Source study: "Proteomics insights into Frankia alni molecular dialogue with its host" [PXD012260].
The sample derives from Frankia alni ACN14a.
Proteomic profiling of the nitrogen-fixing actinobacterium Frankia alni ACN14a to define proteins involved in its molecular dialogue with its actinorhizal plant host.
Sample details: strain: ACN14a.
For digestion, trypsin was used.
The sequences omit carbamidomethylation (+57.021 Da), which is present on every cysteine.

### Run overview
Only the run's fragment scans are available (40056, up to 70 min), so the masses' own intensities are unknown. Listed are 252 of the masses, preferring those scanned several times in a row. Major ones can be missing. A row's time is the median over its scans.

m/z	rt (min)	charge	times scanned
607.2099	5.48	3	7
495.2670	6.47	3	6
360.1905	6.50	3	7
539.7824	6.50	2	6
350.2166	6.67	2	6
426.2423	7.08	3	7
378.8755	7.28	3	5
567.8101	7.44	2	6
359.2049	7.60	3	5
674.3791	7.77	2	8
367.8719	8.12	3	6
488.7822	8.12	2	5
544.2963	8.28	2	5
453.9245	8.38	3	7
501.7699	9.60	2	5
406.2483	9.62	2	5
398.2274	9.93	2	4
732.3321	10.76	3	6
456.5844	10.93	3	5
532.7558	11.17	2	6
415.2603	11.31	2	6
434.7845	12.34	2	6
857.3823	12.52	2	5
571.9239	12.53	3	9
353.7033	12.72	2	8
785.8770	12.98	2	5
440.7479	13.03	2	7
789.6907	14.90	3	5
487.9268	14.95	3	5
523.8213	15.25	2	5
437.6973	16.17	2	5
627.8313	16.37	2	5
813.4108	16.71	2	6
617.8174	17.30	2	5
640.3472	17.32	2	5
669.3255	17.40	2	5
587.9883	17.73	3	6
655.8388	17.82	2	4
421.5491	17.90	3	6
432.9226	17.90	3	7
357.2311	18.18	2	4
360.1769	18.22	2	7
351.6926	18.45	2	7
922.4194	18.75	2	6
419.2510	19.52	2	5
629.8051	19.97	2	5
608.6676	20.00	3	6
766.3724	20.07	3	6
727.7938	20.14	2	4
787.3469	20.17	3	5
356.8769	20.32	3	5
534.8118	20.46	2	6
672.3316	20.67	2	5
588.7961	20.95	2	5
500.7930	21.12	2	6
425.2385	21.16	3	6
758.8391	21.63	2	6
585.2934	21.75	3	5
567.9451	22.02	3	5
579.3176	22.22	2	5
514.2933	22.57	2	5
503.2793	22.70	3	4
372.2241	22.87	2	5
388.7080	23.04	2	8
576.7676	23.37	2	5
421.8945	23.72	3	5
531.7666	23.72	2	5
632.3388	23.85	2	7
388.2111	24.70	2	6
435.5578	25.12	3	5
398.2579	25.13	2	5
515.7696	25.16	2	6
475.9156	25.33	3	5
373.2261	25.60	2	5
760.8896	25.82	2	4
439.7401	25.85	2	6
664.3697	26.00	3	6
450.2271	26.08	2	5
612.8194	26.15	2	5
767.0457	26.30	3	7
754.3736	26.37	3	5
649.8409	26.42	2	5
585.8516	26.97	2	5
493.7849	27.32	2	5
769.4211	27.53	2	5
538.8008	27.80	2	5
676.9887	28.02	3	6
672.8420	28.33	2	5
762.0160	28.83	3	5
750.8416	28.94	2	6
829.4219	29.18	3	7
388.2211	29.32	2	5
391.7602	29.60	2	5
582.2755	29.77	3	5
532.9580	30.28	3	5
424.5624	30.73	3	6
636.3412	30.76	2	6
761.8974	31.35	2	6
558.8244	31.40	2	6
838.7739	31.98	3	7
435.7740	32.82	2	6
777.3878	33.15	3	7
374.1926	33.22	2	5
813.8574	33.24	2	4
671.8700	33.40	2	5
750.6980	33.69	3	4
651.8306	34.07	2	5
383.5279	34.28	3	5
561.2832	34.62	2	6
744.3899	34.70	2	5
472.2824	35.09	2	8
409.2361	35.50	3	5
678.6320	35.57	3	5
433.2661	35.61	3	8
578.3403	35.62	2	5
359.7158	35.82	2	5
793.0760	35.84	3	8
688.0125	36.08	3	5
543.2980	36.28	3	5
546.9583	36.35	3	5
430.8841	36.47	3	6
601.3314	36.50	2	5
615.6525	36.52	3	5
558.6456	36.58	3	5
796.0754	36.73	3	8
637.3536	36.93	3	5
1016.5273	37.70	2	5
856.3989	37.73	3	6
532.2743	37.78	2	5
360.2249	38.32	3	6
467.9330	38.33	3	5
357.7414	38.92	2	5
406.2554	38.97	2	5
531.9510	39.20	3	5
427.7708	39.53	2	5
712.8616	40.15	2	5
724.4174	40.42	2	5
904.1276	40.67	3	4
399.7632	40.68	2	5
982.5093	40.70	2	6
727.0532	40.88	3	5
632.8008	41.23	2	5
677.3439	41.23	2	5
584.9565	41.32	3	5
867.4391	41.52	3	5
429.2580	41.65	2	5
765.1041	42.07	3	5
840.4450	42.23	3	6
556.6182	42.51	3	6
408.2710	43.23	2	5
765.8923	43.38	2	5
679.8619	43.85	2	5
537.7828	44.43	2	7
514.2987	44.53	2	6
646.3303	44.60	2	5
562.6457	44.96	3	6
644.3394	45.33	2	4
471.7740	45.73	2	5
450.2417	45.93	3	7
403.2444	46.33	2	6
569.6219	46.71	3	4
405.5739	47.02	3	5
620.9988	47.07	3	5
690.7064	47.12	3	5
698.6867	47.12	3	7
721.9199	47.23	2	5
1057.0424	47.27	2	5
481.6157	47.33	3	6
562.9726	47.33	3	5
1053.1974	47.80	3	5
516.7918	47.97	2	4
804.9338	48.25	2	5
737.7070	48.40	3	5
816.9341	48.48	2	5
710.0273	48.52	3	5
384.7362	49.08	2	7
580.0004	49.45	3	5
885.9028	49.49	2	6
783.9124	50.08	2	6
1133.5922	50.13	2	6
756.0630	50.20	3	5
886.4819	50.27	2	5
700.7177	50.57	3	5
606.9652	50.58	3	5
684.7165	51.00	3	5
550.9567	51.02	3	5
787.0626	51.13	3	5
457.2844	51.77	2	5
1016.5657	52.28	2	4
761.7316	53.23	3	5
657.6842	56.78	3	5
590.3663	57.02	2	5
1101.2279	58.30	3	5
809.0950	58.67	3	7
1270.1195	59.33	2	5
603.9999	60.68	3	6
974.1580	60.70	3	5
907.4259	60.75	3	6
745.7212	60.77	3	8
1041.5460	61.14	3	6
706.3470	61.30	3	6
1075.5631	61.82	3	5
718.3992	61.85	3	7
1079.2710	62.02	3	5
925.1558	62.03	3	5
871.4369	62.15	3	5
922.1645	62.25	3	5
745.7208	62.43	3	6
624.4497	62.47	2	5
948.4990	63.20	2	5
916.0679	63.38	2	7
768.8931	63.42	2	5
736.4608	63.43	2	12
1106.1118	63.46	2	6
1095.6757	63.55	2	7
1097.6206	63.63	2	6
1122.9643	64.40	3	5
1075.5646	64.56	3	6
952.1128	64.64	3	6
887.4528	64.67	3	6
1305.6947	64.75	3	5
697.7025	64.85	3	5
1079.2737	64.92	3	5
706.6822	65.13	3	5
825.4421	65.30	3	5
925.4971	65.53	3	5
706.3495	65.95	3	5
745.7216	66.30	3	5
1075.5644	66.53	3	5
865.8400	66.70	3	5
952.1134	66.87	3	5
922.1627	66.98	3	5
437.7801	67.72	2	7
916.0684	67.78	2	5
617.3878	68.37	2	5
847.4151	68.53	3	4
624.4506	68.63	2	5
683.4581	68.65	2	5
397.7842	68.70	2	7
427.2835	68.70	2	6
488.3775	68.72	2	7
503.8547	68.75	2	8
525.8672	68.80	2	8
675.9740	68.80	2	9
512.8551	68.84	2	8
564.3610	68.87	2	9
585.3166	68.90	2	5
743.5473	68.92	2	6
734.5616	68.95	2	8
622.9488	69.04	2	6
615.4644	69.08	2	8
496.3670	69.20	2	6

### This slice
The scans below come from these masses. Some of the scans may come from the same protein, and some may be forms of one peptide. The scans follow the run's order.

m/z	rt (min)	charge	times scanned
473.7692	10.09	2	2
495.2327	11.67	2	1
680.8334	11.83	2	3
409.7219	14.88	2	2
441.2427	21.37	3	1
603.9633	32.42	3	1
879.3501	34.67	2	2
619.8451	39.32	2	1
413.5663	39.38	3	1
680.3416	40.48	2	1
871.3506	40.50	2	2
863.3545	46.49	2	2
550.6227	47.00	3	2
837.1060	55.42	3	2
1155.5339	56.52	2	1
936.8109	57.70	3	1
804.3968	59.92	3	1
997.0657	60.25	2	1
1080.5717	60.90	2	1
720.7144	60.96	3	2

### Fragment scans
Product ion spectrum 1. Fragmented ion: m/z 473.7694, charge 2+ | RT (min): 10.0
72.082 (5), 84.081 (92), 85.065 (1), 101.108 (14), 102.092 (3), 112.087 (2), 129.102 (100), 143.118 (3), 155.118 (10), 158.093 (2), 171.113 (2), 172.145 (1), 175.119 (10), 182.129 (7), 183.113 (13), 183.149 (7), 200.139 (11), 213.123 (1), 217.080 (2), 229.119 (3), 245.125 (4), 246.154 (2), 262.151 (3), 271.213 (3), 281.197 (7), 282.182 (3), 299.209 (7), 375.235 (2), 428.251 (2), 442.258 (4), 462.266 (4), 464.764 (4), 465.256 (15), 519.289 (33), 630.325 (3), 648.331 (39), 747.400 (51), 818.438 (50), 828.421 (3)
Proposed peptide: KAVEGSLSR
Match confidence: high, 99%
Protein: Oxidoreductase (FRAAL0954, Q0RS45)
Marked peaks: 72.082 (immonium V) | 84.081 (immonium K-NH3) | 101.108 (a1) | 112.087 (immonium R-NH3) | 143.118 (internal AV-CO) | 158.093 (y1-NH3) | 171.113 (internal AV) | 172.145 (a2) | 175.119 (y1) | 182.129 (b2-H2O) | 183.113 (b2-NH3) | 200.139 (b2) | 229.119 (internal VE) | 245.125 (y2-NH3) | 262.151 (y2) | 271.213 (a3) | 281.197 (b3-H2O) | 282.182 (b3-NH3) | 299.209 (b3) | 375.235 (y3) | 428.251 (b4) | 462.266 (y4) | 464.764 (prec-H2O 2+) | 465.256 (prec-NH3 2+) | 519.289 (y5) | 630.325 (y6-H2O) | 648.331 (y6) | 747.400 (y7) | 818.438 (y8)

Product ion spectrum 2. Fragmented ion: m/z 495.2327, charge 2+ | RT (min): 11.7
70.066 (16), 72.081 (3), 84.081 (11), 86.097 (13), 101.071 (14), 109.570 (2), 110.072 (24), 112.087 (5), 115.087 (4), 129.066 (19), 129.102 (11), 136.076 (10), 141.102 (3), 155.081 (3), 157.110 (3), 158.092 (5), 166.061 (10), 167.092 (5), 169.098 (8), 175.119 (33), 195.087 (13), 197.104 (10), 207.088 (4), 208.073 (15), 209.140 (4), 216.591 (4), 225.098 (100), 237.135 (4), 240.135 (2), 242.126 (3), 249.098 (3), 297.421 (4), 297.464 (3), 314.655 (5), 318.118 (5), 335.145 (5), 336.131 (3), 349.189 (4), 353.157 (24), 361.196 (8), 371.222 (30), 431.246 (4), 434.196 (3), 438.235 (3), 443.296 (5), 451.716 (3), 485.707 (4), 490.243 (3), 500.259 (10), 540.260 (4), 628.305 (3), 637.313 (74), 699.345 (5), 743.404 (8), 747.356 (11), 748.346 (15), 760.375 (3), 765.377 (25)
Proposed peptide: SHQPAYMR
Match confidence: high, 99%
Protein: Uncharacterized protein (FRAAL4957, Q0RFZ1)
Marked peaks: 70.066 (immonium P) | 101.071 (immonium Q) | 110.072 (immonium H) | 112.087 (immonium R-NH3) | 136.076 (immonium Y) | 141.102 (internal PA-CO) | 157.110 (y1-H2O) | 158.092 (y1-NH3) | 169.098 (internal PA) | 175.119 (y1) | 197.104 (a2) | 207.088 (b2-H2O) | 225.098 (b2) | 335.145 (b3-H2O) | 336.131 (b3-NH3) | 353.157 (b3) | 451.716 (y7 2+) | 540.260 (y4) | 637.313 (y5) | 748.346 (y6-NH3) | 765.377 (y6)

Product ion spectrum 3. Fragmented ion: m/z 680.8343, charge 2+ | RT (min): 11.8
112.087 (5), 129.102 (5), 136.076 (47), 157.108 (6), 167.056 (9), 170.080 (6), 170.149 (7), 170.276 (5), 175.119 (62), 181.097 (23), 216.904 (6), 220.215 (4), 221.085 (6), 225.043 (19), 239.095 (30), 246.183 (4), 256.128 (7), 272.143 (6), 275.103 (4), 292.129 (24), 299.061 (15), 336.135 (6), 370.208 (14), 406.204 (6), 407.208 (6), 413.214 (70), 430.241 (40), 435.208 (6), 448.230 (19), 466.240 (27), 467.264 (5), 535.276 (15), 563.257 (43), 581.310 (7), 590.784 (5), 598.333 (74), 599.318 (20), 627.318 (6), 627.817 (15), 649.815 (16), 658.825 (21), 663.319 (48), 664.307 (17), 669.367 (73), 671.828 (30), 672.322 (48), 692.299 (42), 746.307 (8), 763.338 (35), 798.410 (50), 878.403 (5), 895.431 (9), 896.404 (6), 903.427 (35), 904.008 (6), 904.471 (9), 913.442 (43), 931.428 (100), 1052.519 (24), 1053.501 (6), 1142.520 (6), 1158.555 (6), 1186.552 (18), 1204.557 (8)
Proposed peptide: YQRDEAPAPGTR
Match confidence: high, 99%
Protein: Oxidoreductase (FRAAL0954, Q0RS45)
Marked peaks: 112.087 (immonium R-NH3) | 136.076 (immonium Y) | 157.108 (y1-H2O) | 175.119 (y1) | 256.128 (internal PGT) | 275.103 (b2-NH3) | 292.129 (b2) | 413.214 (y4-NH3) | 430.241 (y4) | 448.230 (b3) | 535.276 (y10 2+) | 563.257 (b4) | 581.310 (y6-NH3) | 590.784 (y11-NH3 2+) | 598.333 (y6) | 664.307 (a5) | 669.367 (y7) | 671.828 (prec-H2O 2+) | 672.322 (prec-NH3 2+) | 692.299 (b5) | 746.307 (b6-NH3) | 763.338 (b6) | 798.410 (y8) | 895.431 (y9-H2O) | 896.404 (y9-NH3) | 903.427 (a8) | 913.442 (y9) | 931.428 (b8) | 1052.519 (y10-NH3) | 1158.555 (a11) | 1186.552 (b11)

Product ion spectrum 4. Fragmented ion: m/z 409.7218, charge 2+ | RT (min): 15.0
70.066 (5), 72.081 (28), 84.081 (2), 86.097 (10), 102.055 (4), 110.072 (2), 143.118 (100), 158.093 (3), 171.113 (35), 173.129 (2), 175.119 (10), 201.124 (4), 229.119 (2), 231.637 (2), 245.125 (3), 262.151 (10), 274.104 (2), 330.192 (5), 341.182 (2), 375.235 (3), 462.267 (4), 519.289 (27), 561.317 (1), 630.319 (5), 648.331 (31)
Compared with scan 1, the neutral mass is about 128.10 Da lighter. Recurring here: scan 1's y1, y2, y3, y4, y5 and y6. Shifted by that mass: that scan's b3 to 171.113 (b2 here).
Proposed peptide: AVEGSLSR
Match confidence: high, 99%
Protein: Oxidoreductase (FRAAL0954, Q0RS45)
Marked peaks: 72.081 (immonium V) | 86.097 (immonium L/I) | 102.055 (immonium E) | 143.118 (a2) | 158.093 (y1-NH3) | 171.113 (b2) | 173.129 (internal SL-CO) | 175.119 (y1) | 201.124 (internal SL) | 229.119 (internal VE) | 231.637 (y4 2+) | 245.125 (y2-NH3) | 262.151 (y2) | 274.104 (internal EGS) | 375.235 (y3) | 462.267 (y4) | 519.289 (y5) | 630.319 (y6-H2O) | 648.331 (y6)

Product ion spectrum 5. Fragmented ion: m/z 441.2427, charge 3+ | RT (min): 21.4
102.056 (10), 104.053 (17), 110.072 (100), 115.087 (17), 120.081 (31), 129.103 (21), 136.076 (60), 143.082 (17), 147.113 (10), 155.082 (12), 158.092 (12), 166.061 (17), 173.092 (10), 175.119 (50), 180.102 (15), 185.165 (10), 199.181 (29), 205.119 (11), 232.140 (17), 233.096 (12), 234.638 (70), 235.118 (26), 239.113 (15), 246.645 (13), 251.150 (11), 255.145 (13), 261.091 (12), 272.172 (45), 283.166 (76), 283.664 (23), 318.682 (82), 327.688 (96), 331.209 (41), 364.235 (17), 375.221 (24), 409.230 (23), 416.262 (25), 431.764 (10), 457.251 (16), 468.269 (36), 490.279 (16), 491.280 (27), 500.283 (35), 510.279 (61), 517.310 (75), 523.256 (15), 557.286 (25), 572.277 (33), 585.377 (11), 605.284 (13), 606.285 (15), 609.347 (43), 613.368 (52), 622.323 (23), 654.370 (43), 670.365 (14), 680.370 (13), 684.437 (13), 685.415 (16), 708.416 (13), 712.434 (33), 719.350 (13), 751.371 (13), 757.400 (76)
Proposed peptide: AFRPVADPHVGR
Match confidence: high, 99%
Protein: Uncharacterized protein (FRAAL4957, Q0RFZ1)
Marked peaks: 110.072 (immonium H) | 120.081 (immonium F) | 158.092 (y1-NH3) | 175.119 (y1) | 232.140 (y2) | 234.638 (y4 2+) | 283.166 (y5 2+) | 331.209 (y3) | 468.269 (y4) | 757.400 (b7)

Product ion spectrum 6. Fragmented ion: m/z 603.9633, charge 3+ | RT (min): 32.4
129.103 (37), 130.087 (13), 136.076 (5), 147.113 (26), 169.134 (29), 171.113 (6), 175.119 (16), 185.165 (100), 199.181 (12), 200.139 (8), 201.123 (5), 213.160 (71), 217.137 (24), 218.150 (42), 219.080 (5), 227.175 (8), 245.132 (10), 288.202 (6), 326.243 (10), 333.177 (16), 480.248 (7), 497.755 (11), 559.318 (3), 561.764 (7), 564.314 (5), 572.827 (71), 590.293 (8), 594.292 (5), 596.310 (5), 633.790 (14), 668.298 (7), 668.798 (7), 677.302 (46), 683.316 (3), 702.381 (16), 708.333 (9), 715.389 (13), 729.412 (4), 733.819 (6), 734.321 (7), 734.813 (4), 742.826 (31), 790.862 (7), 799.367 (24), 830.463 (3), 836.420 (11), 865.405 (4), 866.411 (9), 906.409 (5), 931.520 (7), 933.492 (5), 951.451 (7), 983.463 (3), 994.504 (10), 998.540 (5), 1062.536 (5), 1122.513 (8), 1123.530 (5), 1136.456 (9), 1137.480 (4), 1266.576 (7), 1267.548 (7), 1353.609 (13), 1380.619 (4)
Proposed peptide: VLLMSGSGNDKNNFDAK
Match confidence: high, 99%
Protein: Uncharacterized protein (FRAAL4957, Q0RFZ1)
Marked peaks: 129.103 (y1-H2O) | 130.087 (y1-NH3) | 147.113 (y1) | 185.165 (a2) | 199.181 (internal LL-CO) | 200.139 (y2-H2O) | 201.123 (y2-NH3) | 213.160 (b2) | 217.137 (internal LM-CO) | 218.150 (y2) | 219.080 (internal MS) | 227.175 (internal LL) | 245.132 (internal LM) | 326.243 (b3) | 333.177 (y3) | 480.248 (y4) | 561.764 (y10 2+) | 594.292 (y5) | 633.790 (y12 2+) | 668.298 (y13-H2O 2+) | 668.798 (y13-NH3 2+) | 677.302 (y13 2+) | 708.333 (y6) | 733.819 (y14-H2O 2+) | 734.321 (y14-NH3 2+) | 742.826 (y14 2+) | 790.862 (y15-NH3 2+) | 799.367 (y15 2+) | 836.420 (y7) | 951.451 (y8) | 1122.513 (y10) | 1266.576 (y12) | 1353.609 (y13)

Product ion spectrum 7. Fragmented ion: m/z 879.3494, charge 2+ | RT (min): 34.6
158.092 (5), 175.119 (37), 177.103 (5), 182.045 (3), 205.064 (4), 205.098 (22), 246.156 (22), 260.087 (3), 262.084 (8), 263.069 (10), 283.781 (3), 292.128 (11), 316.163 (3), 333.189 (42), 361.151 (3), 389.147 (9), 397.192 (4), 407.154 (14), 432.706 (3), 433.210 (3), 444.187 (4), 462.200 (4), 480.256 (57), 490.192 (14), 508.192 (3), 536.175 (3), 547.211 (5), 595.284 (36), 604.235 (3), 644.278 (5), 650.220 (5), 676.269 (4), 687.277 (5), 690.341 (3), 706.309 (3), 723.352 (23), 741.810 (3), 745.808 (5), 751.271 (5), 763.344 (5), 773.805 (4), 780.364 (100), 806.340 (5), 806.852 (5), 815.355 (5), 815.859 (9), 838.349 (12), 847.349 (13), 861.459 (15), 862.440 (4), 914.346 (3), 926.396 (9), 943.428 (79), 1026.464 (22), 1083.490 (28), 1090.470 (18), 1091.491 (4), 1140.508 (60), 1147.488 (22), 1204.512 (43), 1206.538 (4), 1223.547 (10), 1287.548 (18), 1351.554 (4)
Proposed peptide: FGSDM(+15.99)GGM(+15.99)YGQDFSAR
Match confidence: high, 99%
Protein: Oxidoreductase (FRAAL0954, Q0RS45)
Marked peaks: 158.092 (y1-NH3) | 175.119 (y1) | 177.103 (a2) | 205.064 (internal M(+15.99)G) | 205.098 (b2) | 246.156 (y2) | 260.087 (internal GSD) | 262.084 (internal M(+15.99)GG) | 263.069 (internal DM(+15.99)) | 292.128 (b3) | 316.163 (y3-NH3) | 333.189 (y3) | 389.147 (b4-H2O) | 407.154 (b4) | 480.256 (y4) | 490.192 (b5-CH4SO) | 536.175 (b5-H2O) | 547.211 (b6-CH4SO) | 595.284 (y5) | 604.235 (b7-CH4SO) | 644.278 (y12-CH4SO 2+) | 650.220 (b7-H2O) | 676.269 (y12 2+) | 706.309 (y6-NH3) | 723.352 (y6) | 751.271 (b8-CH4SO) | 763.344 (y7-NH3) | 780.364 (y7) | 847.349 (prec-CH4SO 2+) | 926.396 (y8-NH3) | 943.428 (y8) | 1026.464 (y9-CH4SO) | 1083.490 (y10-CH4SO) | 1090.470 (y9) | 1140.508 (y11-CH4SO) | 1147.488 (y10) | 1204.512 (y11) | 1287.548 (y12-CH4SO) | 1351.554 (y12)

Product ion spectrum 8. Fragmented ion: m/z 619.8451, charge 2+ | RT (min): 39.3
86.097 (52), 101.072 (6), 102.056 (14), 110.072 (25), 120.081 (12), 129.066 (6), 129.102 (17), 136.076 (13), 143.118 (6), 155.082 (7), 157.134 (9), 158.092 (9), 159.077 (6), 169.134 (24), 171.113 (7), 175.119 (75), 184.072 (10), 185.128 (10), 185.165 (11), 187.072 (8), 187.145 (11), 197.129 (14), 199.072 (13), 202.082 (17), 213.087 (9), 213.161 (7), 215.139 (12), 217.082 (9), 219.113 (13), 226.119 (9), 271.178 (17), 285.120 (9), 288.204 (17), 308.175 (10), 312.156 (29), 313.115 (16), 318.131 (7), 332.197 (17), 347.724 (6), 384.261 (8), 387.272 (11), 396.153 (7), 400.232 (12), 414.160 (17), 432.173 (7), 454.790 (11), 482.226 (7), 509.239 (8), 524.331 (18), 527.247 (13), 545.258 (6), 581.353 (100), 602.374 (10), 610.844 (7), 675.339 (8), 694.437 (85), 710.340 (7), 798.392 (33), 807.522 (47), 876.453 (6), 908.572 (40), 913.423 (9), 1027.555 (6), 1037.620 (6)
Proposed peptide: GGSETLLGHVLR
Match confidence: high, 99%
Protein: Oxidoreductase (FRAAL0954, Q0RS45)
Marked peaks: 86.097 (immonium L/I) | 102.056 (immonium E) | 110.072 (immonium H) | 143.118 (internal LG-CO) | 158.092 (y1-NH3) | 171.113 (internal LG) | 175.119 (y1) | 184.072 (b3-H2O) | 185.165 (internal VL-CO) | 187.145 (internal TL-CO) | 197.129 (internal TL-H2O) | 199.072 (internal SE-H2O) | 202.082 (b3) | 213.161 (internal VL) | 215.139 (internal TL) | 217.082 (internal SE) | 271.178 (y2-NH3) | 288.204 (y2) | 308.175 (internal LGH) | 313.115 (b4-H2O) | 318.131 (internal SET) | 347.724 (y6 2+) | 387.272 (y3) | 414.160 (b5-H2O) | 432.173 (b5) | 454.790 (y8 2+) | 524.331 (y4) | 527.247 (b6-H2O) | 545.258 (b6) | 581.353 (y5) | 610.844 (prec-H2O 2+) | 694.437 (y6) | 807.522 (y7) | 908.572 (y8) | 1037.620 (y9)

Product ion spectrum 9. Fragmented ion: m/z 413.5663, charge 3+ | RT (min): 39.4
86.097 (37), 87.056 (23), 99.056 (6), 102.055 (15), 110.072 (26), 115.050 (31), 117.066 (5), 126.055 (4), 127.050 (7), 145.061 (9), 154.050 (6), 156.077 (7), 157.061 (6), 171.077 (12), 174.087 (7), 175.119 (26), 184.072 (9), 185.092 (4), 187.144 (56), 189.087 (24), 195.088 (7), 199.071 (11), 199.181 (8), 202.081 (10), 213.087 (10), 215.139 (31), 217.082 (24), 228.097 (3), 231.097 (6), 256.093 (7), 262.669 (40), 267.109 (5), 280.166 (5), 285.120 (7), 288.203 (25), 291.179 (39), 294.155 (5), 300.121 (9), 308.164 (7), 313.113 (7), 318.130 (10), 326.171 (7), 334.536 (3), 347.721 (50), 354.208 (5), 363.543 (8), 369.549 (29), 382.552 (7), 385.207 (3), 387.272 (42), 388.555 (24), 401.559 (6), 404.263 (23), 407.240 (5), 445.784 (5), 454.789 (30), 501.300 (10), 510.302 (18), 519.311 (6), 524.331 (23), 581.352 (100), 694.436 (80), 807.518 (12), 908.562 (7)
The same neutral mass as scan 8, at another charge and at about the same time. The peaks in common include scan 8's y3, y4, y5, y6, y6 2+, y7, y8 and y8 2+.
Proposed peptide: GGSETLLGHVLR
Match confidence: high, 99%
Protein: Oxidoreductase (FRAAL0954, Q0RS45)
Marked peaks: 86.097 (immonium L/I) | 87.056 (a2) | 102.055 (immonium E) | 110.072 (immonium H) | 115.050 (b2) | 117.066 (internal GS-CO) | 127.050 (internal GS-H2O) | 145.061 (internal GS) | 174.087 (a3) | 175.119 (y1) | 184.072 (b3-H2O) | 187.144 (internal TL-CO) | 189.087 (internal SE-CO) | 195.088 (internal GH) | 199.071 (internal SE-H2O) | 202.081 (b3) | 213.087 (internal ET-H2O) | 215.139 (internal TL) | 217.082 (internal SE) | 231.097 (internal ET) | 262.669 (y4 2+) | 288.203 (y2) | 291.179 (y5 2+) | 294.155 (internal GHV) | 300.121 (internal SET-H2O) | 313.113 (b4-H2O) | 318.130 (internal SET) | 347.721 (y6 2+) | 387.272 (y3) | 404.263 (y7 2+) | 407.240 (internal LGHV) | 445.784 (y8-H2O 2+) | 454.789 (y8 2+) | 510.302 (y9-H2O 2+) | 519.311 (y9 2+) | 524.331 (y4) | 581.352 (y5) | 694.436 (y6) | 807.518 (y7) | 908.562 (y8)

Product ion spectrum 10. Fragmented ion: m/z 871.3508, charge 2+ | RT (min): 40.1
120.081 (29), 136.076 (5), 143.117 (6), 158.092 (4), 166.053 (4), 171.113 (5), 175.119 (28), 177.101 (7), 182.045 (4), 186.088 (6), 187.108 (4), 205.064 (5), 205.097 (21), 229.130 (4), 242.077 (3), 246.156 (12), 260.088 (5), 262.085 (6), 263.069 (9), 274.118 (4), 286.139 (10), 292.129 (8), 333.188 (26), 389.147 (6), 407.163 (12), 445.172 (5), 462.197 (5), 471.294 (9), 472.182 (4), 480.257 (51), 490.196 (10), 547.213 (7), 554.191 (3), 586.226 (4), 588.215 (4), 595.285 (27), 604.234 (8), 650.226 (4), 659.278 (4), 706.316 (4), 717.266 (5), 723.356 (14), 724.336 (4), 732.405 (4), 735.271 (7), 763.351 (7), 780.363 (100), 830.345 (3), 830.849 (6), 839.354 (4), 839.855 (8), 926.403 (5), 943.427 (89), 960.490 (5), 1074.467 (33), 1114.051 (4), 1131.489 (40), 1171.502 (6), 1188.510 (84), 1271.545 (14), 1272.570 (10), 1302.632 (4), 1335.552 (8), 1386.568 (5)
Relative to scan 7, the neutral mass is about 16.00 Da lighter. Shared peaks include that scan's b3, y1, y2, y3, y4, y5, y7 and y8. Shifted by that mass: scan 7's y9 to 1074.467, y10 to 1131.489, y11 to 1188.510, y12 to 1335.552.
Proposed peptide: FGSDM(+15.99)GGMYGQDFSAR
Match confidence: high, 99%
Protein: Oxidoreductase (FRAAL0954, Q0RS45)
Marked peaks: 120.081 (immonium F) | 136.076 (immonium Y) | 158.092 (y1-NH3) | 175.119 (y1) | 177.101 (a2) | 186.088 (internal GQ) | 205.064 (internal M(+15.99)G) | 205.097 (b2) | 229.130 (y2-NH3) | 242.077 (internal GSD-H2O) | 246.156 (y2) | 260.088 (internal GSD) | 262.085 (internal M(+15.99)GG) | 263.069 (internal DM(+15.99)) | 274.118 (b3-H2O) | 292.129 (b3) | 333.188 (y3) | 389.147 (b4-H2O) | 480.257 (y4) | 490.196 (b5-CH4SO) | 547.213 (b6-CH4SO) | 554.191 (b5) | 595.285 (y5) | 604.234 (b7-CH4SO) | 650.226 (b7-H2O) | 706.316 (y6-NH3) | 780.363 (y7) | 839.354 (prec-CH4SO 2+) | 839.855 (prec-CH4SO 2+ 13C) | 926.403 (y8-NH3) | 943.427 (y8) | 1074.467 (y9) | 1131.489 (y10) | 1188.510 (y11) | 1271.545 (y12-CH4SO) | 1335.552 (y12) | 1386.568 (y13-CH4SO)

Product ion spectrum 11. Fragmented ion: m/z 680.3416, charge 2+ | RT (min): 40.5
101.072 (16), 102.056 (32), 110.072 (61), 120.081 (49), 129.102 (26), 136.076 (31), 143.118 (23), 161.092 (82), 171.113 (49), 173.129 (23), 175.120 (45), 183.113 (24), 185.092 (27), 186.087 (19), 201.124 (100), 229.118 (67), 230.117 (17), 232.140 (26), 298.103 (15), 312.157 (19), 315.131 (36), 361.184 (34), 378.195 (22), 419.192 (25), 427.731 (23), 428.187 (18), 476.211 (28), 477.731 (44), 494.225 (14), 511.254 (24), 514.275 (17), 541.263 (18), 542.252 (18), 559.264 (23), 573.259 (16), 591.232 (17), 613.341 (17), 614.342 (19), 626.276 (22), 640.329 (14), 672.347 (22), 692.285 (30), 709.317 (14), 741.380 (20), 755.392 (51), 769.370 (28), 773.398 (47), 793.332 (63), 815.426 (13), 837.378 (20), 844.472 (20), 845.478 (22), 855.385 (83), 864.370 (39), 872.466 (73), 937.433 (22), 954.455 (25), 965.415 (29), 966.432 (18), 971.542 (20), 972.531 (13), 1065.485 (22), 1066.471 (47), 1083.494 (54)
Proposed peptide: unassigned

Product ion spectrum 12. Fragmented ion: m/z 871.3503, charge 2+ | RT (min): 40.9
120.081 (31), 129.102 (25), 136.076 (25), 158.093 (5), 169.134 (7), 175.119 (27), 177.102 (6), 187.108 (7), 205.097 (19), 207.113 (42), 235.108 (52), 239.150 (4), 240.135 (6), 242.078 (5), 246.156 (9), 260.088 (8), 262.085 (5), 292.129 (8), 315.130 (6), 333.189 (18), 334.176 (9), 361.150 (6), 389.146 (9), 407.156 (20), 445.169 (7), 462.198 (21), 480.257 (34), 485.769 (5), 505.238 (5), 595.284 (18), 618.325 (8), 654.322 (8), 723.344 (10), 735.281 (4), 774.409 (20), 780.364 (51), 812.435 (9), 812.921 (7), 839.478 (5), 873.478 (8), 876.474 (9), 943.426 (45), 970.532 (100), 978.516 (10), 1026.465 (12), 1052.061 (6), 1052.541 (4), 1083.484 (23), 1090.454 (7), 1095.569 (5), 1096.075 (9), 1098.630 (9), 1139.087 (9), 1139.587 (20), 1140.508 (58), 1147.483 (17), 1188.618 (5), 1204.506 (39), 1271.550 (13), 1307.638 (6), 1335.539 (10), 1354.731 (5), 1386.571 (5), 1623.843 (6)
Same precursor as scan 10. A modification may sit on another residue here, which would move the fragments between the two sites. Recurring here: that scan's y1, y2, y3, y4, y5, y7, y8 and y12.
Proposed peptide: FGSDMGGM(+15.99)YGQDFSAR
Match confidence: high, 99%
Protein: Oxidoreductase (FRAAL0954, Q0RS45)
Marked peaks: 120.081 (immonium F) | 136.076 (immonium Y) | 158.093 (y1-NH3) | 175.119 (y1) | 177.102 (a2) | 205.097 (b2) | 242.078 (internal GSD-H2O) | 246.156 (y2) | 260.088 (internal GSD) | 262.085 (internal GGM(+15.99)) | 292.129 (b3) | 333.189 (y3) | 389.146 (b4-H2O) | 407.156 (b4) | 480.257 (y4) | 595.284 (y5) | 723.344 (y6) | 735.281 (b8-CH4SO) | 780.364 (y7) | 943.426 (y8) | 1026.465 (y9-CH4SO) | 1083.484 (y10-CH4SO) | 1090.454 (y9) | 1140.508 (y11-CH4SO) | 1147.483 (y10) | 1204.506 (y11) | 1271.550 (y12-CH4SO) | 1335.539 (y12) | 1386.571 (y13-CH4SO)
Probably mixed in: AYVSSFGFKGPDQQKPVGVLSGGER, charge 3, m/z 870.78; its peaks: 235.108 (b2) | 334.176 (b3) | 505.238 (y5) | 774.409 (y8) | 873.478 (y9) | 970.532 (y10) | 1098.630 (y11) | 1623.843 (y16)

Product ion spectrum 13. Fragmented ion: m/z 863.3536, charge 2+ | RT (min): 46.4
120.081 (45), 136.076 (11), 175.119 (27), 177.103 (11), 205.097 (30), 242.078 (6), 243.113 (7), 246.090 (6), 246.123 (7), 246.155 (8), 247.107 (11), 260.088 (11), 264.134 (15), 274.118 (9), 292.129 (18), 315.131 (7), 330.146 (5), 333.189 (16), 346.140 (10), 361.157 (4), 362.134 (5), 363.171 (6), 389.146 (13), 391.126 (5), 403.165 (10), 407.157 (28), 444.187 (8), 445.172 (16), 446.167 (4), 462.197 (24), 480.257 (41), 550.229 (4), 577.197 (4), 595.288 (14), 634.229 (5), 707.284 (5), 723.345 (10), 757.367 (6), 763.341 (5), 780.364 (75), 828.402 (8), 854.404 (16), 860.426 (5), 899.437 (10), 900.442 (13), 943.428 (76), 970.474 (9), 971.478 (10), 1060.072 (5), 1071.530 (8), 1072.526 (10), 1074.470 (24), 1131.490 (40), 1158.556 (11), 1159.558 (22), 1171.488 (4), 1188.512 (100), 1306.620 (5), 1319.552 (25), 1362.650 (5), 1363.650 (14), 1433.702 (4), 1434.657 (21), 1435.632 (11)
Against scan 12, the neutral mass is about 15.99 Da lighter. The peaks in common include that scan's y1, y2, y3, y4, y5, y6, y7 and y8. Shifted by that mass: scan 12's y9 to 1074.470, y10 to 1131.490, y11 to 1188.512, y12 to 1319.552.
Proposed peptide: FGSDMGGMYGQDFSAR
Match confidence: high, 99%
Protein: Oxidoreductase (FRAAL0954, Q0RS45)
Marked peaks: 120.081 (immonium F) | 136.076 (immonium Y) | 175.119 (y1) | 177.103 (a2) | 205.097 (b2) | 242.078 (internal GSD-H2O) | 246.090 (internal MGG) | 246.155 (y2) | 260.088 (internal GSD) | 264.134 (a3) | 274.118 (b3-H2O) | 292.129 (b3) | 333.189 (y3) | 389.146 (b4-H2O) | 391.126 (internal GSDM) | 407.157 (b4) | 480.257 (y4) | 595.288 (y5) | 634.229 (b7-H2O) | 723.345 (y6) | 763.341 (y7-NH3) | 780.364 (y7) | 943.428 (y8) | 1074.470 (y9) | 1131.490 (y10) | 1171.488 (y11-NH3) | 1188.512 (y11) | 1319.552 (y12)
Probably mixed in: QYAGFSTAAASNAFYR, charge 2, m/z 862.91; its peaks: 757.367 (y6) | 828.402 (y7) | 899.437 (y8) | 970.474 (y9) | 1071.530 (y10) | 1158.556 (y11) | 1362.650 (y13)

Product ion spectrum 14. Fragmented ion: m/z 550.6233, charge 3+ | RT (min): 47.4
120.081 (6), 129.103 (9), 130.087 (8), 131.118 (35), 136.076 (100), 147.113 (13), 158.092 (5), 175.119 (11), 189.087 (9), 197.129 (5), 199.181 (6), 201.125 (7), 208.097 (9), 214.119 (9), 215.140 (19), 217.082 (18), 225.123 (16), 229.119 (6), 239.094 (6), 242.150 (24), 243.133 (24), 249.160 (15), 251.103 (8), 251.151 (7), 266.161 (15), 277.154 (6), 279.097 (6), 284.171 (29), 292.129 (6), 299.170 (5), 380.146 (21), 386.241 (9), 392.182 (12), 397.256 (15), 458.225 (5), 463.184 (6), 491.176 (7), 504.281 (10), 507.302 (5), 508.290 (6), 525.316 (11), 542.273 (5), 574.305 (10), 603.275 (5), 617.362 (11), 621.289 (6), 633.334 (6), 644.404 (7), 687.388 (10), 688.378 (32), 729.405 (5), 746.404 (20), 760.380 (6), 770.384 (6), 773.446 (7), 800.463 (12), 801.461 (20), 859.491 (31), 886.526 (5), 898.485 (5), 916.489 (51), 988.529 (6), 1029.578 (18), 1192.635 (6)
Proposed peptide: LQTDYIDLYQLHK
Match confidence: high, 99%
Protein: Oxidoreductase (FRAAL0954, Q0RS45)
Marked peaks: 129.103 (y1-H2O) | 130.087 (y1-NH3) | 136.076 (immonium Y) | 147.113 (y1) | 189.087 (internal TD-CO) | 201.125 (internal ID-CO) | 217.082 (internal TD) | 225.123 (b2-NH3) | 229.119 (internal ID) | 242.150 (b2) | 249.160 (internal YI-CO) | 251.103 (internal DY-CO) | 251.151 (internal LH) | 266.161 (y2-H2O) | 277.154 (internal YI) | 279.097 (internal DY) | 284.171 (y2) | 292.129 (internal YQ) | 380.146 (internal TDY) | 392.182 (internal DYI) | 397.256 (y3) | 458.225 (b4) | 507.302 (y4-H2O) | 508.290 (y4-NH3) | 525.316 (y4) | 542.273 (internal YQLH) | 603.275 (b5-H2O) | 621.289 (b5) | 688.378 (y5) | 760.380 (y12-NH3 2+) | 801.461 (y6) | 898.485 (y7-H2O) | 916.489 (y7) | 1029.578 (y8) | 1192.635 (y9)

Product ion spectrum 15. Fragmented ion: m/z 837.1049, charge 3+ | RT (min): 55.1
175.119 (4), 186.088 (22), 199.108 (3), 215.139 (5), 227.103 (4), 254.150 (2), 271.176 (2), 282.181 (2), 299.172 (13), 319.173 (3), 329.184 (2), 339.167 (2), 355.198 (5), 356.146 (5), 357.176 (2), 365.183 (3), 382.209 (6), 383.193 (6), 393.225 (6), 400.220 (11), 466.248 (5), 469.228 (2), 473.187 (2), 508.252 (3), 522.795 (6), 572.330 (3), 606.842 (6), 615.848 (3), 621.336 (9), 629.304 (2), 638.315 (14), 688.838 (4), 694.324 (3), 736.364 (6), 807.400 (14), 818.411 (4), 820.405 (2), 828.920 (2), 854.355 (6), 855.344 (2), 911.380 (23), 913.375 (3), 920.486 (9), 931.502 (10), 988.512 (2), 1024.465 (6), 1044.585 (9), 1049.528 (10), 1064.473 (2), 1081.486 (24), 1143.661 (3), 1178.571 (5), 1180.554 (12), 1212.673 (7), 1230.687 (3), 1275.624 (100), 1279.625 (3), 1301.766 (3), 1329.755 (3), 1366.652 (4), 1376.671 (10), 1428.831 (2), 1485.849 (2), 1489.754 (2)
Proposed peptide: YRPLGSSGLLVSVVGLGCNNFGSR
Match confidence: high, 99%
Protein: Oxidoreductase (FRAAL0954, Q0RS45)
Marked peaks: 175.119 (y1) | 319.173 (y3) | 355.198 (internal PLGS) | 522.795 (b10 2+) | 572.330 (b11 2+) | 606.842 (b12-H2O 2+) | 615.848 (b12 2+) | 694.324 (y6) | 818.411 (b8) | 854.355 (y7) | 911.380 (y8) | 931.502 (b9) | 1024.465 (y9) | 1044.585 (b10) | 1081.486 (y10) | 1143.661 (b11) | 1180.554 (y11) | 1212.673 (b12-H2O) | 1230.687 (b12) | 1279.625 (y12) | 1301.766 (a13) | 1329.755 (b13) | 1366.652 (y13) | 1428.831 (b14) | 1485.849 (b15)
Probably mixed in: ANLTPEEIADLDFAR, charge 2, m/z 837.92; its peaks: 186.088 (b2) | 299.172 (b3) | 393.225 (y3) | 400.220 (b4) | 508.252 (y4) | 621.336 (y5) | 736.364 (y6) | 807.400 (y7) | 920.486 (y8) | 1049.528 (y9) | 1178.571 (y10) | 1275.624 (y11) | 1376.671 (y12) | 1489.754 (y13)

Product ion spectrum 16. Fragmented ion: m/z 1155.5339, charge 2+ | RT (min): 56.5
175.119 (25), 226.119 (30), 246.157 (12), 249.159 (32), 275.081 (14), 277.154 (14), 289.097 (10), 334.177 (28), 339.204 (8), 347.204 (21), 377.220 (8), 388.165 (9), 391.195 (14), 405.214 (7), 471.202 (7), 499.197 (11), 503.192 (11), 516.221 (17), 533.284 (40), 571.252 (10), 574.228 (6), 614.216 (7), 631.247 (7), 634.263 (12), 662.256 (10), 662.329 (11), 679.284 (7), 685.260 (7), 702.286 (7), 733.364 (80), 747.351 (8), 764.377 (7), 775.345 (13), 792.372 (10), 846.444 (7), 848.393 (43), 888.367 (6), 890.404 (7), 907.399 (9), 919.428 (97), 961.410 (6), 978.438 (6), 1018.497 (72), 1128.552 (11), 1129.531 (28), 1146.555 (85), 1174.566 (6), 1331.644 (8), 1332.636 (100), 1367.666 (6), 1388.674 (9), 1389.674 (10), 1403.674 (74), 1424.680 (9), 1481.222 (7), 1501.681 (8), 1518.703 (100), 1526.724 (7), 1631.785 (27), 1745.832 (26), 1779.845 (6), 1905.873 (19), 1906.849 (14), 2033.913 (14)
Proposed peptide: YIGACNLDAWQVADAEWTAR
Match confidence: high, 99%
Protein: Oxidoreductase (FRAAL0954, Q0RS45)
Marked peaks: 175.119 (y1) | 246.157 (y2) | 249.159 (a2) | 275.081 (internal CN) | 277.154 (b2) | 289.097 (internal GAC) | 334.177 (b3) | 347.204 (y3) | 377.220 (a4) | 388.165 (internal CNL) | 405.214 (b4) | 503.192 (internal CNLD) | 533.284 (y4) | 662.256 (b6-NH3) | 662.329 (y5) | 679.284 (b6) | 733.364 (y6) | 764.377 (a7) | 775.345 (b7-NH3) | 792.372 (b7) | 848.393 (y7) | 907.399 (b8) | 919.428 (y8) | 961.410 (b9-NH3) | 978.438 (b9) | 1018.497 (y9) | 1128.552 (y10-H2O) | 1129.531 (y10-NH3) | 1146.555 (y10) | 1332.636 (y11) | 1403.674 (y12) | 1501.681 (y13-NH3) | 1518.703 (y13) | 1631.785 (y14) | 1745.832 (y15) | 1905.873 (y16) | 2033.913 (y18)

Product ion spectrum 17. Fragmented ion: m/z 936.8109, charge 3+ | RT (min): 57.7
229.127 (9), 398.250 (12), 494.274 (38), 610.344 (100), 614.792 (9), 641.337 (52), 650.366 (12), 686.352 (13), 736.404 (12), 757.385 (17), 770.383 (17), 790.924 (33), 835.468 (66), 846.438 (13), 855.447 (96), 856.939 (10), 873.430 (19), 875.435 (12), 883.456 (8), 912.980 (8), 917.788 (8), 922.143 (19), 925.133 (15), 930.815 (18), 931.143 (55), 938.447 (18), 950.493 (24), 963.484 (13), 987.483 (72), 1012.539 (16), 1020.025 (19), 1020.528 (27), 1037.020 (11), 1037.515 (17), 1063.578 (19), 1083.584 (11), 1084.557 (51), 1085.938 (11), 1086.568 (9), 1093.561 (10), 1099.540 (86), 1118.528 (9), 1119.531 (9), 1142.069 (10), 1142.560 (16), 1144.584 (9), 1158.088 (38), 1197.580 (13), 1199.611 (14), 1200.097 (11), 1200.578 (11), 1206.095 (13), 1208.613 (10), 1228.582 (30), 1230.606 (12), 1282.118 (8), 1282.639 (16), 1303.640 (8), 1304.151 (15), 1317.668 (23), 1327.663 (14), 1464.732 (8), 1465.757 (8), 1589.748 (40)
Proposed peptide: LAGRQDELTDEVFDRIDVLETFAR
Match confidence: high, 99%
Protein: Oxidoreductase (FRAAL0954, Q0RS45)
Marked peaks: 229.127 (y2-NH3) | 398.250 (b4) | 494.274 (y4) | 610.344 (y10 2+) | 614.792 (b11 2+) | 641.337 (b6) | 736.404 (y6) | 770.383 (b7) | 790.924 (y13 2+) | 835.468 (y7) | 846.438 (y14-H2O 2+) | 855.447 (y14 2+) | 873.430 (b15 2+) | 875.435 (y22 3+) | 883.456 (b8) | 930.815 (prec-H2O 3+) | 931.143 (prec-NH3 3+) | 950.493 (y8) | 963.484 (y16 2+) | 987.483 (b17 2+) | 1020.025 (y17 2+) | 1020.528 (y17 2+ 13C) | 1037.020 (b18 2+) | 1037.515 (b18 2+ 13C) | 1063.578 (y9) | 1084.557 (y18 2+) | 1093.561 (b19 2+) | 1099.540 (b10) | 1142.069 (y19 2+) | 1158.088 (b20 2+) | 1197.580 (y20-NH3 2+) | 1199.611 (b21-H2O 2+) | 1200.097 (b21-NH3 2+) | 1206.095 (y20 2+) | 1208.613 (b21 2+) | 1228.582 (b11) | 1282.118 (b22 2+) | 1303.640 (y22-H2O 2+) | 1304.151 (y22-NH3 2+) | 1317.668 (b23 2+) | 1327.663 (b12) | 1464.732 (y12-NH3) | 1589.748 (b14)
Probably mixed in: AFAHTAAYDVAVSSWFAGVVAPDEVAR, charge 3, m/z 936.47; its peaks: 686.352 (y6) | 757.385 (y7) | 1012.539 (y10) | 1083.584 (y11) | 1118.528 (b11)

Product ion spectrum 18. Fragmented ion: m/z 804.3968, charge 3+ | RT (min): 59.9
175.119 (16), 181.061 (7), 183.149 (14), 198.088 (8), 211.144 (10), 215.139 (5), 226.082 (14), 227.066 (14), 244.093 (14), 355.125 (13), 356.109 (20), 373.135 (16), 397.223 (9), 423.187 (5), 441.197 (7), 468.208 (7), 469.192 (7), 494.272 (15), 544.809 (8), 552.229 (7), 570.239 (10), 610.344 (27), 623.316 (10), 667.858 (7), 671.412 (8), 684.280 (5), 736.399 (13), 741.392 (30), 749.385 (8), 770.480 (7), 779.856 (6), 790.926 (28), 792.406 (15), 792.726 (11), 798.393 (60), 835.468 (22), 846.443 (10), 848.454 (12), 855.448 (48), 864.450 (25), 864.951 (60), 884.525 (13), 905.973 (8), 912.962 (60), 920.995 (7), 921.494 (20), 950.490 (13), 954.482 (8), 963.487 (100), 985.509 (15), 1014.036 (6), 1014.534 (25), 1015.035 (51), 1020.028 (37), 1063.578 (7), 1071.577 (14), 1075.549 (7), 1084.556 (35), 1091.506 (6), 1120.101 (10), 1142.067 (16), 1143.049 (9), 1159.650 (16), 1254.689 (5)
Against scan 17, the neutral mass is about 397.24 Da lighter. Shared peaks include scan 17's y9, y10 2+, y13 2+, y14 2+, y16 2+, y17 2+, y18 2+ and y19 2+. Moved by the same mass: that scan's b6 to 244.093 (b2 here), b7 to 373.135 (b3 here).
Proposed peptide: QDELTDEVFDRIDVLETFAR
Match confidence: high, 99%
Protein: Oxidoreductase (FRAAL0954, Q0RS45)
Marked peaks: 175.119 (y1) | 215.139 (internal LT) | 226.082 (b2-H2O) | 227.066 (b2-NH3) | 244.093 (b2) | 355.125 (b3-H2O) | 356.109 (b3-NH3) | 373.135 (b3) | 468.208 (b4-H2O) | 469.192 (b4-NH3) | 494.272 (y4) | 570.239 (b5-NH3) | 610.344 (y10 2+) | 623.316 (y5) | 667.858 (y11 2+) | 684.280 (b6-H2O) | 736.399 (y6) | 741.392 (y12 2+) | 779.856 (b13-H2O 2+) | 790.926 (y13 2+) | 798.393 (prec-H2O 3+) | 835.468 (y7) | 846.443 (y14-H2O 2+) | 855.448 (y14 2+) | 912.962 (y15 2+) | 950.490 (y8) | 954.482 (y16-H2O 2+) | 963.487 (y16 2+) | 1020.028 (y17 2+) | 1063.578 (y9) | 1075.549 (y18-H2O 2+) | 1084.556 (y18 2+) | 1142.067 (y19 2+)

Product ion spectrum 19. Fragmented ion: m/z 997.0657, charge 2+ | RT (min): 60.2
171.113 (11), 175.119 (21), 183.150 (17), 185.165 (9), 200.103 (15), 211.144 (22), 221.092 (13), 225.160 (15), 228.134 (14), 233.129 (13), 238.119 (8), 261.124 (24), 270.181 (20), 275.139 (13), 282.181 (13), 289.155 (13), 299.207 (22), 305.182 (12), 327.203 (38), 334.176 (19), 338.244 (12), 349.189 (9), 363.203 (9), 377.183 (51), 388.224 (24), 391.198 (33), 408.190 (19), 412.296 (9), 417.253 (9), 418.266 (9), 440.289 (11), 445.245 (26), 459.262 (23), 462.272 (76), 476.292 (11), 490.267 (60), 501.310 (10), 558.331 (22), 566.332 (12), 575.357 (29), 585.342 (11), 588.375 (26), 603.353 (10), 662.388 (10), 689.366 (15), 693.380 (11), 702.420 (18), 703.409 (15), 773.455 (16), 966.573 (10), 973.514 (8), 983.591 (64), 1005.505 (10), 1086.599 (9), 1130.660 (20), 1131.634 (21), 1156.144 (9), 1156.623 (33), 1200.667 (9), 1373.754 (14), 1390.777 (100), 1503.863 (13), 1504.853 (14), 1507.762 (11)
Proposed peptide: YGIGVIPYFPLANGLLTGK
Match confidence: high, 99%
Protein: Oxidoreductase (FRAAL0954, Q0RS45)
Marked peaks: 221.092 (b2) | 228.134 (internal GIG) | 270.181 (internal IGV) | 282.181 (internal PLA) | 305.182 (y3) | 327.203 (internal GIGV) | 334.176 (b3) | 363.203 (a4) | 391.198 (b4) | 408.190 (internal PYF) | 418.266 (y4) | 462.272 (a5) | 490.267 (b5) | 566.332 (internal PLANGL) | 575.357 (a6) | 585.342 (b6-H2O) | 588.375 (y6) | 603.353 (b6) | 689.366 (internal PYFPLA) | 702.420 (y7) | 773.455 (y8) | 966.573 (y10-NH3) | 983.591 (y10) | 1130.660 (y11) | 1373.754 (y13-NH3) | 1390.777 (y13) | 1503.863 (y14)

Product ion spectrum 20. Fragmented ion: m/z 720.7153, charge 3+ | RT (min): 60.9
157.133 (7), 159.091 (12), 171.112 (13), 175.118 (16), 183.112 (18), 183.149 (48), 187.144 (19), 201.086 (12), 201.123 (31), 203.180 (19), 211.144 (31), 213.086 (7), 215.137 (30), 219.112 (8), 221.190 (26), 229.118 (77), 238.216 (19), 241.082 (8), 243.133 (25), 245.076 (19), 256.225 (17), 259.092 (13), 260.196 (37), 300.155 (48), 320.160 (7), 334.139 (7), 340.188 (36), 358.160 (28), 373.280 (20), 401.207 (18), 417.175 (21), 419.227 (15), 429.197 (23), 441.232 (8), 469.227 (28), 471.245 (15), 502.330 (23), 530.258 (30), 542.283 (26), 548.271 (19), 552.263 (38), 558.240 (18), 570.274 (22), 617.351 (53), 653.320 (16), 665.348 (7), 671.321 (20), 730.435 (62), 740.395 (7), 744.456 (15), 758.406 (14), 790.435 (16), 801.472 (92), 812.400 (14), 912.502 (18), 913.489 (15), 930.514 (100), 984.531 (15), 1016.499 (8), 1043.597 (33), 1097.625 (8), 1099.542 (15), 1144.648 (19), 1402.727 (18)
Proposed peptide: LDAFTPIEETLEALDEILK
Match confidence: high, 99%
Protein: Oxidoreductase (FRAAL0954, Q0RS45)
Marked peaks: 183.149 (internal PI-CO) | 187.144 (y3 2+) | 201.086 (internal EA) | 201.123 (a2) | 211.144 (internal PI) | 215.137 (internal TL) | 219.112 (internal AF) | 229.118 (b2) | 241.082 (internal EE-H2O) | 243.133 (internal IE) | 245.076 (internal DE) | 259.092 (internal EE) | 260.196 (y2) | 300.155 (b3) | 320.160 (internal AFT) | 334.139 (internal DAF) | 340.188 (internal PIE) | 358.160 (internal LDE) | 373.280 (y3) | 429.197 (internal EALD) | 441.232 (internal TPIE) | 469.227 (internal PIEE) | 471.245 (internal LDEI) | 530.258 (b5-H2O) | 548.271 (b5) | 570.274 (internal PIEET) | 617.351 (y5) | 730.435 (y6) | 740.395 (b7-H2O) | 758.406 (b7) | 801.472 (y7) | 912.502 (y8-H2O) | 913.489 (y8-NH3) | 930.514 (y8) | 1016.499 (b9) | 1043.597 (y9) | 1144.648 (y10) | 1402.727 (y12)

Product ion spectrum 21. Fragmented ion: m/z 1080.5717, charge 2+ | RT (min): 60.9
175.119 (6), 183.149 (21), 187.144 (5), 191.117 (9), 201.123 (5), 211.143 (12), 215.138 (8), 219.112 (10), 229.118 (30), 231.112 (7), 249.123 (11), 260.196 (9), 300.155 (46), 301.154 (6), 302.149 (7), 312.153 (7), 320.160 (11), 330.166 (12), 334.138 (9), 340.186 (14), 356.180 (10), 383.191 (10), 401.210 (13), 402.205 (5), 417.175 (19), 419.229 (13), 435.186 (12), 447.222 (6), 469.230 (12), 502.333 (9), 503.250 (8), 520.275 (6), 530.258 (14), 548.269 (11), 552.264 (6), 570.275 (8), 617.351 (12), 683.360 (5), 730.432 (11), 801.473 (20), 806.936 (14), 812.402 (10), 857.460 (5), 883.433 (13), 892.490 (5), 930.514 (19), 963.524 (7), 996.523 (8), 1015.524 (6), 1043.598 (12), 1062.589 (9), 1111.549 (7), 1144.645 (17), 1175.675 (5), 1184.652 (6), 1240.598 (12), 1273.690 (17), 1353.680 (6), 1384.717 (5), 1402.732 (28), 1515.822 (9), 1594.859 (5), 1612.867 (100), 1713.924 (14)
Same neutral mass as scan 20, in a different charge state and at about the same time. The peaks in common include that scan's y2, y5, y6, y7, y8, y9, y10 and y12.
Proposed peptide: LDAFTPIEETLEALDEILK
Match confidence: high, 99%
Protein: Oxidoreductase (FRAAL0954, Q0RS45)
Marked peaks: 183.149 (internal PI-CO) | 187.144 (internal TL-CO) | 191.117 (internal AF-CO) | 201.123 (a2) | 211.143 (internal PI) | 215.138 (internal TL) | 219.112 (internal AF) | 229.118 (b2) | 231.112 (internal FT-H2O) | 249.123 (internal FT) | 260.196 (y2) | 300.155 (b3) | 302.149 (internal AFT-H2O) | 320.160 (internal AFT) | 334.138 (internal DAF) | 340.186 (internal PIE) | 419.229 (a4) | 435.186 (internal DAFT) | 447.222 (b4) | 469.230 (internal PIEE) | 520.275 (a5) | 530.258 (b5-H2O) | 548.269 (b5) | 570.275 (internal PIEET) | 617.351 (y5) | 683.360 (internal PIEETL) | 730.432 (y6) | 801.473 (y7) | 806.936 (y14 2+) | 857.460 (y15 2+) | 930.514 (y8) | 1043.598 (y9) | 1144.645 (y10) | 1273.690 (y11) | 1384.717 (y12-H2O) | 1402.732 (y12) | 1515.822 (y13) | 1594.859 (y14-H2O) | 1612.867 (y14) | 1713.924 (y15)

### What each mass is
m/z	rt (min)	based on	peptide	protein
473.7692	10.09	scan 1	KAVEGSLSR	Oxidoreductase (Q0RS45)
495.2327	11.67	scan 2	SHQPAYMR	Uncharacterized protein (Q0RFZ1)
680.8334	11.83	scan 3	YQRDEAPAPGTR	Oxidoreductase (Q0RS45)
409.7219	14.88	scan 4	AVEGSLSR	Oxidoreductase (Q0RS45)
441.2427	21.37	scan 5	AFRPVADPHVGR	Uncharacterized protein (Q0RFZ1)
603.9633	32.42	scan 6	VLLMSGSGNDKNNFDAK	Uncharacterized protein (Q0RFZ1)
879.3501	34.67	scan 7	FGSDM(+15.99)GGM(+15.99)YGQDFSAR	Oxidoreductase (Q0RS45)
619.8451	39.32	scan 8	GGSETLLGHVLR	Oxidoreductase (Q0RS45)
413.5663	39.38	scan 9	GGSETLLGHVLR	Oxidoreductase (Q0RS45)
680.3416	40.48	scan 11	unassigned	-
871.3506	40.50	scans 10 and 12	FGSDMGGM(+15.99)YGQDFSAR	Oxidoreductase (Q0RS45)
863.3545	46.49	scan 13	FGSDMGGMYGQDFSAR	Oxidoreductase (Q0RS45)
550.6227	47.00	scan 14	LQTDYIDLYQLHK	Oxidoreductase (Q0RS45)
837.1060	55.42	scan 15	YRPLGSSGLLVSVVGLGCNNFGSR	Oxidoreductase (Q0RS45)
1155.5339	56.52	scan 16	YIGACNLDAWQVADAEWTAR	Oxidoreductase (Q0RS45)
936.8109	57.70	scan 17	LAGRQDELTDEVFDRIDVLETFAR	Oxidoreductase (Q0RS45)
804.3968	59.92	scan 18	QDELTDEVFDRIDVLETFAR	Oxidoreductase (Q0RS45)
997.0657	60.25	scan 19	YGIGVIPYFPLANGLLTGK	Oxidoreductase (Q0RS45)
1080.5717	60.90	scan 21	LDAFTPIEETLEALDEILK	Oxidoreductase (Q0RS45)
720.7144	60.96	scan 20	LDAFTPIEETLEALDEILK	Oxidoreductase (Q0RS45)

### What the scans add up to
- Scans 1, 3, 4, 7, 8, 9, 10, 12, 13, 14, 15, 16, 17, 18, 19, 20 and 21: 12 peptides of Oxidoreductase (FRAAL0954, Q0RS45). These scans cover residues 27-50, 81-92, 104-119, 127-167, 173-192 and 224-278 of its 342 residues.
- Scans 2, 5 and 6: 3 peptides of Uncharacterized protein (FRAAL4957, Q0RFZ1). These scans cover residues 48-55, 81-97 and 383-394 of its 534 residues.